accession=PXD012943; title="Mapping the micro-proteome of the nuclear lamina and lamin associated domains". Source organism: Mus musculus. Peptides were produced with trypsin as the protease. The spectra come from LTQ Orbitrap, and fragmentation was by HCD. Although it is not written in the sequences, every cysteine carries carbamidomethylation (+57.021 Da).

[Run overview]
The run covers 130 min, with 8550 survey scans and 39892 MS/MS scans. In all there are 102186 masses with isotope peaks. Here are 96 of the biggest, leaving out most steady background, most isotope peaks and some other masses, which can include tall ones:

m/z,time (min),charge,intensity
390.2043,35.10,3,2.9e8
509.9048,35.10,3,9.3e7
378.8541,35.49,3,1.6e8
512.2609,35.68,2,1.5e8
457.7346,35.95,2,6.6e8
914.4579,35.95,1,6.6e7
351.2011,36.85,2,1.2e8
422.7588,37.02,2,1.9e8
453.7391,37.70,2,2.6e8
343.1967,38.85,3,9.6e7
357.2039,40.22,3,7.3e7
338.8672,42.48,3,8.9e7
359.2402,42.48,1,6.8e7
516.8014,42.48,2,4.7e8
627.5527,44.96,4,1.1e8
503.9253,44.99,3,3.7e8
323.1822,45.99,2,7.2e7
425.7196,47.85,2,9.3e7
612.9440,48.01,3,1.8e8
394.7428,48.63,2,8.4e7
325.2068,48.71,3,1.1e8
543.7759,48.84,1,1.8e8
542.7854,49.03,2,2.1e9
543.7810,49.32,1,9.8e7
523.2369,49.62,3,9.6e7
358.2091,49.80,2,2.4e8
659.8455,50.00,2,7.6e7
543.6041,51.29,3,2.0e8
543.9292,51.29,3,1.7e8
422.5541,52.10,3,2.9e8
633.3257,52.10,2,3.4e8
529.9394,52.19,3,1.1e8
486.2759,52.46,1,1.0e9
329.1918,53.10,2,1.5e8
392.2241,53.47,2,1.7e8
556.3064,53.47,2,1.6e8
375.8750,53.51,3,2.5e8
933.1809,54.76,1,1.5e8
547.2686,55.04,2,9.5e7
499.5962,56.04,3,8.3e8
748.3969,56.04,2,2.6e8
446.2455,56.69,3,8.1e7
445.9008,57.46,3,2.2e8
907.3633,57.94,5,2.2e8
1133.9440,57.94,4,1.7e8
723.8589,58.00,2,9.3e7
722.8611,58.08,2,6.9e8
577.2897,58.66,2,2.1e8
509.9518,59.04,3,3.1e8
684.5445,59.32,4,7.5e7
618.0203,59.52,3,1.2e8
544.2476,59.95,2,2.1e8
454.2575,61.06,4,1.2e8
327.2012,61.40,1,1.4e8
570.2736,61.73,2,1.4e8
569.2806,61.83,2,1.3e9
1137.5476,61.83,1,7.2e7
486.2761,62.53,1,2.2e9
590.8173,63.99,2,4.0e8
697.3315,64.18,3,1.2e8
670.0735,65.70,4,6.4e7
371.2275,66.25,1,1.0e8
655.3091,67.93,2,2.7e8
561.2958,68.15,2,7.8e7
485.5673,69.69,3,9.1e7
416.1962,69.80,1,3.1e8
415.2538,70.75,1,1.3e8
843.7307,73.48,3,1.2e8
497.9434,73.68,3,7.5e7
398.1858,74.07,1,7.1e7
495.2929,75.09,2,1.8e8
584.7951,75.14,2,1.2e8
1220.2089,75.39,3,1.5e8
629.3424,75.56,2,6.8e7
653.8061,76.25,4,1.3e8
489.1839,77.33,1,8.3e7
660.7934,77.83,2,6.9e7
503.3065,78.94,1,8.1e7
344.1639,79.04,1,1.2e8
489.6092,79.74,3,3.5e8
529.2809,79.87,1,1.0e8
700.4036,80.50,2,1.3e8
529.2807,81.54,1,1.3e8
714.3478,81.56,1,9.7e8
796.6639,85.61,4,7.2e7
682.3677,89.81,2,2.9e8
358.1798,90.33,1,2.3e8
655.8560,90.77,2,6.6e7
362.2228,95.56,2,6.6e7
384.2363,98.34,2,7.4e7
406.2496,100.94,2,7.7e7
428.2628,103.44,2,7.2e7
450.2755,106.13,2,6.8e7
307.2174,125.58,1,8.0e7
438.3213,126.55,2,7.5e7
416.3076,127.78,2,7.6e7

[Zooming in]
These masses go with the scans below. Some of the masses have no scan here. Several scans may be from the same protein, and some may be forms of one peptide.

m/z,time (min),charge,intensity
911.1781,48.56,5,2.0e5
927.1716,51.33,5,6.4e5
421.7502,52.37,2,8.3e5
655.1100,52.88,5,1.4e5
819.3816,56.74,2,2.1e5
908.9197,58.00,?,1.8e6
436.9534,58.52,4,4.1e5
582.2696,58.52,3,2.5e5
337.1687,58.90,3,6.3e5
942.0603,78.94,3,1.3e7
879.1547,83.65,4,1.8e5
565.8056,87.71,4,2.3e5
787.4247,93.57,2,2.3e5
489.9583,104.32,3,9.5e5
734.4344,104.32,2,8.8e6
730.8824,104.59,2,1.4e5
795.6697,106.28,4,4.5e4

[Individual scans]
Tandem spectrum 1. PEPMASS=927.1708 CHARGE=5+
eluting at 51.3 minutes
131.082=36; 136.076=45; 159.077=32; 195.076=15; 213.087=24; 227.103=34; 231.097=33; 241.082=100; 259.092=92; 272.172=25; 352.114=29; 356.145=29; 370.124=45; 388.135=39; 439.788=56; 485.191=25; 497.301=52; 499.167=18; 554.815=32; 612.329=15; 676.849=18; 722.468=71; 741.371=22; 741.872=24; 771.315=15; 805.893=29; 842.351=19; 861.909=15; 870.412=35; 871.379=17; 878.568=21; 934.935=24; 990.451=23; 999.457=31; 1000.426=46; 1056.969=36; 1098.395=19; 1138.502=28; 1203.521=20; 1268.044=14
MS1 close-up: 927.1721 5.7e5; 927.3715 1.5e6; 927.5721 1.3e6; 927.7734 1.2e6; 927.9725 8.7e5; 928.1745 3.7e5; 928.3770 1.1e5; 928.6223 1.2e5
Marked peaks: [(272.172, "y2 +PR"), (722.468, "y6"), (878.568, "y7 +R"), (439.788, "y7(2+)"), (497.301, "y8(2+) +D"), (554.815, "y9(2+) +D"), (612.329, "y10(2+) +D"), (676.849, "y11(2+) +E"), (741.371, "y12(2+) +E"), (805.893, "y13(2+) +E"), (870.412, "y14(2+) +E"), (934.935, "y15(2+) +E"), (999.457, "y16(2+) +E"), (1056.969, "y17(2+) +D"), (1138.502, "y18(2+) +Y"), (159.077, "b2 +SA"), (1098.395, "b10"), (990.451, "y16-H2O(2+)"), (871.379, "b9-H3PO4"), (1000.426, "b10-H3PO4"), (131.082, "a2"), (227.103, "internal EP"), (231.097, "internal EE-CO"), (241.082, "internal EE-H2O"), (259.092, "internal EE"), (356.145, "internal EEP"), (370.124, "internal EEE-H2O"), (388.135, "internal EEE"), (485.191, "internal EEEP"), (136.076, "imm(Y)"), (741.872, "y12(2+) iso1")]
Peptide: SAAGS[Phospho]EKEEEPEEEEEEEEEYDEEEEEEDDDRPPKKPR 75%

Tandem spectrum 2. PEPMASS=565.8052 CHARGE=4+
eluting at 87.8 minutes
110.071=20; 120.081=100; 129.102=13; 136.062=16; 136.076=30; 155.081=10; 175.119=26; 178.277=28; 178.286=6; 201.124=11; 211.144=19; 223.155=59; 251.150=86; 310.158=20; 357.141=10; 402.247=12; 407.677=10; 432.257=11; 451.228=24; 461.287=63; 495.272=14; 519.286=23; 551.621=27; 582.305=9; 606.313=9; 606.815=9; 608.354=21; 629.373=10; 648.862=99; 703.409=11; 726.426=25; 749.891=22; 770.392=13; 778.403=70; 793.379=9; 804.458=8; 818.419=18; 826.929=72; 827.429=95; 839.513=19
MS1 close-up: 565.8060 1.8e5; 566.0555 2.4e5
Marked peaks: [(175.119, "y1 +R"), (402.247, "y3 +QV"), (629.373, "y5 +NI"), (726.426, "y6 +P"), (839.513, "y7 +L"), (648.862, "y10(2+) +WRD"), (749.891, "y12(2+) +SD"), (778.403, "y13(2+) +G"), (826.929, "y14(2+) +P"), (551.621, "y14(3+)"), (251.150, "b2 +HI"), (461.287, "b4 +PL"), (608.354, "b5 +F"), (818.419, "y14-NH3(2+)"), (223.155, "a2"), (155.081, "internal PG"), (211.144, "internal IP"), (357.141, "internal PGSD"), (110.071, "imm(H)"), (120.081, "imm(F)"), (827.429, "y14(2+) iso1")]
Peptide: HIPLFPGSDWRDLPNIQVR 99%

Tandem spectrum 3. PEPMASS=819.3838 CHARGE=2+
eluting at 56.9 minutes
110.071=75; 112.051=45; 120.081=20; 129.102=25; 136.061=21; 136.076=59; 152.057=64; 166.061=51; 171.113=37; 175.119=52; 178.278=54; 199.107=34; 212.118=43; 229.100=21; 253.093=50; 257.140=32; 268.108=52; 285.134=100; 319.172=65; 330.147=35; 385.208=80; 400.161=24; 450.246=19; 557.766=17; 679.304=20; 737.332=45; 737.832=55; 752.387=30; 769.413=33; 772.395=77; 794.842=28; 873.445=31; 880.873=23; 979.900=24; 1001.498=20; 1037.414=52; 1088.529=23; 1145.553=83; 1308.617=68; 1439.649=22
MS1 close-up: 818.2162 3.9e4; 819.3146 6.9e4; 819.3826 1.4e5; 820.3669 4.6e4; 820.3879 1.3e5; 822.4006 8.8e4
Marked peaks: [(175.119, "y1 +R"), (319.172, "y3 +GS"), (772.395, "y7"), (873.445, "y8 +T"), (1001.498, "y9 +Q"), (1088.529, "y10 +S"), (1145.553, "y11 +G"), (1308.617, "y12 +Y"), (1439.649, "y13 +M"), (199.107, "b2 +TP"), (330.147, "b3 +M"), (171.113, "a2"), (136.076, "imm(Y)")]
Peptide: TPMYGSQTPLQDGSR 99%

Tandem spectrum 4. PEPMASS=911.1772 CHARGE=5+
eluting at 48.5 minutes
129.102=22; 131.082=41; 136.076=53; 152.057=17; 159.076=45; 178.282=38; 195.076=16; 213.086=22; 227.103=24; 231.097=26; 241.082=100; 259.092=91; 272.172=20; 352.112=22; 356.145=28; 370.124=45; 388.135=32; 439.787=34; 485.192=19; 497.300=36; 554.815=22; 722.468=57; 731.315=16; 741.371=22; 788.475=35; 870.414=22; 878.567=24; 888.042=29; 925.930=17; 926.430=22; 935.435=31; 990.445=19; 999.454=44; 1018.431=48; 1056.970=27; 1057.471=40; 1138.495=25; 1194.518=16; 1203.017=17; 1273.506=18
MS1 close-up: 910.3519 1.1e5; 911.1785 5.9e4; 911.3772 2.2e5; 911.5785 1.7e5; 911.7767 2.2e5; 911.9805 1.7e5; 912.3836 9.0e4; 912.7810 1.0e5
Marked peaks: [(272.172, "y2 +PR"), (722.468, "y6"), (878.567, "y7 +R"), (439.787, "y7(2+)"), (497.300, "y8(2+) +D"), (554.815, "y9(2+) +D"), (741.371, "y12(2+) +EED"), (870.414, "y14(2+) +EE"), (999.454, "y16(2+) +EE"), (1056.970, "y17(2+) +D"), (1138.495, "y18(2+) +Y"), (1203.017, "y19(2+) +E"), (159.076, "b2 +SA"), (1018.431, "b10"), (925.930, "y15-H2O(2+)"), (990.445, "y16-H2O(2+)"), (1194.518, "y19-NH3(2+)"), (131.082, "a2"), (227.103, "internal EP"), (231.097, "internal EE-CO"), (241.082, "internal EE-H2O"), (259.092, "internal EE"), (356.145, "internal EEP"), (370.124, "internal EEE-H2O"), (388.135, "internal EEE"), (136.076, "imm(Y)"), (926.430, "y15-H2O(2+) iso1"), (1057.471, "y17(2+) iso1")]
Peptide: SAAGSEKEEEPEEEEEEEEEYDEEEEEEDDDRPPKKPR 90%

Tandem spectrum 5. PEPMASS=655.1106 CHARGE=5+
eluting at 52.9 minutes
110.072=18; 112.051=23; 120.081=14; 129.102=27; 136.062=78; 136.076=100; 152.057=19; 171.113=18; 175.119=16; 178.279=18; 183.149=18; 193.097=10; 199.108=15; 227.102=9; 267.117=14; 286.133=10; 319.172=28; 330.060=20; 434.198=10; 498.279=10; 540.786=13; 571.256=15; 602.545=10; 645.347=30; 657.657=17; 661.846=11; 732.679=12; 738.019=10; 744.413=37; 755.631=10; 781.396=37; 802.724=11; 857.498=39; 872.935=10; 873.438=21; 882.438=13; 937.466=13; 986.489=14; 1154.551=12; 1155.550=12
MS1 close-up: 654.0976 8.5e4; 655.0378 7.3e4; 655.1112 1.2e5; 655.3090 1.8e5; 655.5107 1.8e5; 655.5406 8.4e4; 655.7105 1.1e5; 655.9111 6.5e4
Relative to scan 3, the neutral mass is about 1633.76 Da heavier. Shared peaks include that scan's b2, y1 and y3.
Marked peaks: [(175.119, "y1 +R"), (319.172, "y3 +GS"), (434.198, "y4 +D"), (571.256, "y5 +H"), (286.133, "y5(2+)"), (781.396, "y7 +PL"), (882.438, "y8 +T"), (1154.551, "y11 +GSQ"), (732.679, "y20(3+)"), (802.724, "y22(3+) +PL"), (199.108, "b2 +TP"), (171.113, "a2"), (110.072, "imm(H)"), (136.076, "imm(Y)"), (1155.550, "y11 iso1")]
Peptide: TPMYGSQTPLQDGSRTPHYGSQTPLHDGSR 90%

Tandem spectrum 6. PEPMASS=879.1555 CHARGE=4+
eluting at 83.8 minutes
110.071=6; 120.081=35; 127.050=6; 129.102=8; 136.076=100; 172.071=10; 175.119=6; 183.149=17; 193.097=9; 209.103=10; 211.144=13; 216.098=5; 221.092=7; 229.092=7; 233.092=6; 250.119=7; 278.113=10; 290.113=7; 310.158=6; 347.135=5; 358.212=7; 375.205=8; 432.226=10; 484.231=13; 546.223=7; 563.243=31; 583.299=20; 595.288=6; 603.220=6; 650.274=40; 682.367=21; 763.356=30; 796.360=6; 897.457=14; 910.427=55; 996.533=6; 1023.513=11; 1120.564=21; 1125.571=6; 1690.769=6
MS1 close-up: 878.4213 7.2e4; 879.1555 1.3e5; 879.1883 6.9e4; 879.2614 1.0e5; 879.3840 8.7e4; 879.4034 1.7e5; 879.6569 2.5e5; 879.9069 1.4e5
Marked peaks: [(175.119, "y1 +R"), (563.243, "y4 +PCM"), (650.274, "y5 +S"), (763.356, "y6 +L"), (910.427, "y7 +F"), (1023.513, "y8 +I"), (1120.564, "y9 +P"), (209.103, "b2 +HA"), (484.231, "b4 +QF"), (583.299, "b5 +V"), (682.367, "b6 +V"), (897.457, "b8 +SQ"), (996.533, "b9 +V"), (1125.571, "b10 +E"), (1690.769, "b15"), (183.149, "internal PI-CO"), (211.144, "internal PI"), (216.098, "internal SQ"), (358.212, "internal PIF"), (375.205, "internal QFV"), (110.071, "imm(H)"), (120.081, "imm(F)"), (136.076, "imm(Y)")]
Peptide: HAQFVVSQVESYDEAKDDDETPIFLSPCMR 99%

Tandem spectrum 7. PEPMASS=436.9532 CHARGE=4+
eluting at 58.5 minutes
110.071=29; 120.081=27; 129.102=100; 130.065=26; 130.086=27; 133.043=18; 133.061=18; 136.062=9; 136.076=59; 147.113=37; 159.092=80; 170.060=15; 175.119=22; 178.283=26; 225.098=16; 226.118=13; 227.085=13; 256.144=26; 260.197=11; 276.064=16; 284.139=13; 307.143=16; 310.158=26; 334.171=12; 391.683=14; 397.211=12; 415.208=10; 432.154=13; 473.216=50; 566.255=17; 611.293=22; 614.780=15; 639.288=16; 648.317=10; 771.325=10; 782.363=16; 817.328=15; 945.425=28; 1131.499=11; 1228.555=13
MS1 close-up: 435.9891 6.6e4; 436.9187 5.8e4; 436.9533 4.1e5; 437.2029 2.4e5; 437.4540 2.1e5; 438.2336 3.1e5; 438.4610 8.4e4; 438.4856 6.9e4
Marked peaks: [(147.113, "y1 +K"), (307.143, "y2 +C"), (334.171, "y5(2+) +RGF"), (782.363, "y6 +D"), (391.683, "y6(2+)"), (945.425, "y7 +Y"), (473.216, "y7(2+)"), (1131.499, "y8 +W"), (566.255, "y8(2+)"), (1228.555, "y9 +P"), (614.780, "y9(2+)"), (129.102, "y1-H2O"), (130.086, "y1-NH3"), (256.144, "internal PW-CO"), (276.064, "internal DC"), (284.139, "internal PW"), (120.081, "imm(F)"), (133.043, "imm(C(cam))"), (136.076, "imm(Y)"), (159.092, "imm(W)")]
Peptide: IKDCPWYDRGFCK 99%

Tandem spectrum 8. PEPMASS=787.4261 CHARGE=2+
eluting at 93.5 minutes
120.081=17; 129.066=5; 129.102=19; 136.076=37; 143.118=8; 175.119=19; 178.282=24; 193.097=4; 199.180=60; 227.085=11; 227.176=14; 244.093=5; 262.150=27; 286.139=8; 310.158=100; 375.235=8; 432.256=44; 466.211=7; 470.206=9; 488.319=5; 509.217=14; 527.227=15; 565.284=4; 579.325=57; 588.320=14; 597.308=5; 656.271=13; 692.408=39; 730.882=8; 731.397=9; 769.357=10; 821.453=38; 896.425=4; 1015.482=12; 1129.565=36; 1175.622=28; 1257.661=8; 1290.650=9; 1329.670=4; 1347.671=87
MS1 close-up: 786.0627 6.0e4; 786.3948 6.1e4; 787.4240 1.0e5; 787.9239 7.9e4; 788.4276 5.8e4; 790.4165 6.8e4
Marked peaks: [(175.119, "y1 +R"), (262.150, "y2 +S"), (375.235, "y3 +I"), (432.256, "y4 +G"), (579.325, "y5 +F"), (692.408, "y6 +I"), (821.453, "y7 +E"), (1175.622, "y8 +K[Biotin]"), (588.320, "y8(2+)"), (1290.650, "y9 +D"), (1347.671, "y10 +G"), (730.882, "y11(2+) +I"), (227.176, "b2 +II"), (1329.670, "y10-H2O"), (199.180, "a2"), (286.139, "internal IGD"), (470.206, "internal DK[Biotin]"), (527.227, "internal GDK[Biotin]"), (597.308, "internal K[Biotin]EI"), (656.271, "internal GDK[Biotin]E"), (120.081, "imm(F)")]
Peptide: IIGDK[Biotin]EIFGISR 90%

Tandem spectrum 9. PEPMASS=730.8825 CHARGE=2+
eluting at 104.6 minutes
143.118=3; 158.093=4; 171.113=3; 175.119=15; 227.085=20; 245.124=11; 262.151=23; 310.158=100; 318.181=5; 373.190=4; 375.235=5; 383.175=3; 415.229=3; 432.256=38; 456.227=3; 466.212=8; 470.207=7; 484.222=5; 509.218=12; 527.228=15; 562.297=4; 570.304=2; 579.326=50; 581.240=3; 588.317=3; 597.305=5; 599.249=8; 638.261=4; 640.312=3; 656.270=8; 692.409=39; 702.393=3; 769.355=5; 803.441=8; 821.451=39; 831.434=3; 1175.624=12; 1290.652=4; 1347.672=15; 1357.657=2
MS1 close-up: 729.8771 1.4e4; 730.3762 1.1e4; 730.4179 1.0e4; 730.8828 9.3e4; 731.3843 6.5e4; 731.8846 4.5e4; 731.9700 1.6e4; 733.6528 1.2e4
Relative to scan 8, the neutral mass is about 113.09 Da lighter. Recurring here: that scan's y4, y5, y6, y7, y8, y8(2+), y9 and y10.
Marked peaks: [(175.119, "y1 +R"), (262.151, "y2 +S"), (375.235, "y3 +I"), (432.256, "y4 +G"), (579.326, "y5 +F"), (692.409, "y6 +I"), (821.451, "y7 +E"), (1175.624, "y8 +K[Biotin]"), (588.317, "y8(2+)"), (1290.652, "y9 +D"), (1347.672, "y10 +G"), (171.113, "b2 +IG"), (640.312, "b4 +DK[Biotin]"), (769.355, "b5 +E"), (158.093, "y1-NH3"), (245.124, "y2-NH3"), (415.229, "y4-NH3"), (562.297, "y5-NH3"), (803.441, "y7-H2O"), (143.118, "a2"), (318.181, "internal IFG"), (456.227, "internal K[Biotin]E-CO"), (466.212, "internal K[Biotin]E-H2O"), (470.207, "internal DK[Biotin]"), (484.222, "internal K[Biotin]E"), (527.228, "internal GDK[Biotin]"), (581.240, "internal DK[Biotin]E-H2O"), (597.305, "internal K[Biotin]EI"), (599.249, "internal DK[Biotin]E"), (656.270, "internal GDK[Biotin]E")]
Peptide: IGDK[Biotin]EIFGISR 90%

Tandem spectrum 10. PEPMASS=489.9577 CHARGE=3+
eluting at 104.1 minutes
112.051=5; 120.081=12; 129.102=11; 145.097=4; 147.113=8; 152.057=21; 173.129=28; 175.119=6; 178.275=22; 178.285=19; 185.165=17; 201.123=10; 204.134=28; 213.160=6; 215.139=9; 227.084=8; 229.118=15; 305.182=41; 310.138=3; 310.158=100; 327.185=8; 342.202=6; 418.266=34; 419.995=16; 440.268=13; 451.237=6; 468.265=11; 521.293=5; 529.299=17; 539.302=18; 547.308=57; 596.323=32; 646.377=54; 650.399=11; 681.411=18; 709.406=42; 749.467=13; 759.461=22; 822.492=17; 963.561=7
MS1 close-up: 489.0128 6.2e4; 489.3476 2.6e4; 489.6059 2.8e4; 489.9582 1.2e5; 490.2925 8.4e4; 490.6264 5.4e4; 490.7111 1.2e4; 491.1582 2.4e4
Marked peaks: [(147.113, "y1 +K"), (204.134, "y2 +G"), (305.182, "y3 +T"), (418.266, "y4 +L"), (547.308, "y5 +E"), (646.377, "y6 +V"), (759.461, "y7 +L"), (468.265, "b2 +K[Biotin]L"), (539.302, "b3 +A"), (596.323, "b4 +G"), (709.406, "b5 +I"), (822.492, "b6 +L"), (129.102, "y1-H2O"), (201.123, "y4-NH3(2+)"), (529.299, "y5-H2O"), (451.237, "b2-NH3"), (521.293, "b3-H2O"), (327.185, "a1"), (440.268, "a2"), (681.411, "a5"), (185.165, "internal LV-CO"), (213.160, "internal LV"), (215.139, "internal LT"), (229.118, "internal VE"), (342.202, "internal LVE")]
Peptide: K[Biotin]LAGILVELTGK 85%

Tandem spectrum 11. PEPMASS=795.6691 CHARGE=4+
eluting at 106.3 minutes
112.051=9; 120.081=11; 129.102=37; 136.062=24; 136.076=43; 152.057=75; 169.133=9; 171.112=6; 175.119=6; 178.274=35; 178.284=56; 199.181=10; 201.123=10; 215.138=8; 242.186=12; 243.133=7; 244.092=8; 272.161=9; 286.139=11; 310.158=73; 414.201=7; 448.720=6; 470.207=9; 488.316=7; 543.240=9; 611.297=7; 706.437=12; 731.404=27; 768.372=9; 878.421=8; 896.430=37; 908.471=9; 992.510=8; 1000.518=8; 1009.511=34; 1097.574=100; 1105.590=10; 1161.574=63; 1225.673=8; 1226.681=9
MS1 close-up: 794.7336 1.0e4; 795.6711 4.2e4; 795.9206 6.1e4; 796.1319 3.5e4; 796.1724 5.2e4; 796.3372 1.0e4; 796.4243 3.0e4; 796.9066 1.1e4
Marked peaks: [(175.119, "y1 +R"), (488.316, "y4 +ISL"), (731.404, "y7 +GGE"), (1161.574, "y10 +PWM[Oxidation]"), (908.471, "y16(2+)"), (171.112, "b2 +GI"), (286.139, "b3 +D"), (768.372, "b5 +K[Biotin]Q"), (896.430, "b7 +GA"), (448.720, "b7(2+)"), (1009.511, "b8 +L"), (1000.518, "y9-CH4SO"), (1097.574, "y10-CH4SO"), (1225.673, "y11-CH4SO"), (878.421, "b7-H2O"), (244.092, "internal GGE"), (414.201, "internal QDGI"), (611.297, "internal K[Biotin]QGA"), (1226.681, "y11-CH4SO iso1")]
Peptide: GIDK[Biotin]QGALLLEQDGIIKPWM[Oxidation]GGEISLR 35%

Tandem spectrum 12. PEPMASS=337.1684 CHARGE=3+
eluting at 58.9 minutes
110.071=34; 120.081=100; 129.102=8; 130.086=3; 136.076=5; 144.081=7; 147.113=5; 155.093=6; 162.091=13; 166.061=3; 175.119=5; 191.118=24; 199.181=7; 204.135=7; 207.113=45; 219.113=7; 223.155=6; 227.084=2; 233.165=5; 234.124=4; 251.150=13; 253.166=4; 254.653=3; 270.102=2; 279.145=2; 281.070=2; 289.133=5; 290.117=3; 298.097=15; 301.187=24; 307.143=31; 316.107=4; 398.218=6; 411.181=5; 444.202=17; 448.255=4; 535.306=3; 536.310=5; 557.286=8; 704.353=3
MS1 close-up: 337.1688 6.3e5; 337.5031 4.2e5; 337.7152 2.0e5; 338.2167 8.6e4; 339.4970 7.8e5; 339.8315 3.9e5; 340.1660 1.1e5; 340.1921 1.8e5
Marked peaks: [(147.113, "y1 +K"), (307.143, "y2 +C"), (444.202, "y3 +H"), (557.286, "y4 +L"), (279.145, "y4(2+)"), (704.353, "y5 +F"), (129.102, "y1-H2O"), (130.086, "y1-NH3"), (289.133, "y2-H2O"), (290.117, "y2-NH3"), (207.113, "a2"), (191.118, "internal FA-CO"), (219.113, "internal FA"), (223.155, "internal LH-CO"), (251.150, "internal LH"), (270.102, "internal HC-CO"), (298.097, "internal HC"), (398.218, "internal FLH"), (411.181, "internal LHC"), (110.071, "imm(H)"), (120.081, "imm(F)")]
Peptide: SFAFLHCK 99%

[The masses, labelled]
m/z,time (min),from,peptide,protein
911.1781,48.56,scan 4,SAAGSEKEEEPEEEEEEEEEYDEEEEEEDDDRPPKKPR,Supt5h
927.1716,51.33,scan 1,SAAGS[Phospho]EKEEEPEEEEEEEEEYDEEEEEEDDDRPPKKPR (uncertain),"Supt5h, if the peptide is right"
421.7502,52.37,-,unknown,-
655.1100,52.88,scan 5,TPMYGSQTPLQDGSRTPHYGSQTPLHDGSR,Supt5h
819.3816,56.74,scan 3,TPMYGSQTPLQDGSR,Supt5h
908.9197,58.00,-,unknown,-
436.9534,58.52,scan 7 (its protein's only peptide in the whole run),IKDCPWYDRGFCK,Cpsf4 (or a close relative) (rests on one peptide)
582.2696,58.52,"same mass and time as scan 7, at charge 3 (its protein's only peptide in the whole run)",IKDCPWYDRGFCK,Cpsf4 (or a close relative) (rests on one peptide)
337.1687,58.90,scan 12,SFAFLHCK,Supt5h
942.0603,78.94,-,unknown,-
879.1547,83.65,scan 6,HAQFVVSQVESYDEAKDDDETPIFLSPCMR,Dnmt1
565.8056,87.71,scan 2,HIPLFPGSDWRDLPNIQVR,Dnmt1
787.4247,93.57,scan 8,IIGDK[Biotin]EIFGISR,"birA of Escherichia coli, a contaminant"
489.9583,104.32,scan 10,K[Biotin]LAGILVELTGK,"birA of Escherichia coli, a contaminant"
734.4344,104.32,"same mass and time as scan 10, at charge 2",K[Biotin]LAGILVELTGK,"birA of Escherichia coli, a contaminant"
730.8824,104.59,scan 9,IGDK[Biotin]EIFGISR,"birA of Escherichia coli, a contaminant"
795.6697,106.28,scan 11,GIDK[Biotin]QGALLLEQDGIIKPWM[Oxidation]GGEISLR (only a guess),"birA of Escherichia coli, a contaminant, if the peptide is right"

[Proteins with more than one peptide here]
- Scans 2 and 6: 2 peptides of DNA (cytosine-5)-methyltransferase 1 (Dnmt1, P13864). These scans cover residues 559-588 and 1430-1448 of its 1620 residues.
- Scans 3, 4, 5 and 12: 4 peptides of Transcription elongation factor SPT5 (Supt5h, O55201). These scans cover residues 32-69, 618-625 and 778-807 of its 1082 residues. Scan 1 may belong here too.
- Scans 8, 9 and 10: 3 peptides of Bifunctional ligase/repressor BirA (birA, P06709, Escherichia coli), a common contaminant. These scans cover residues 183-194 and 279-290 of its 321 residues. Scan 11 may belong here too.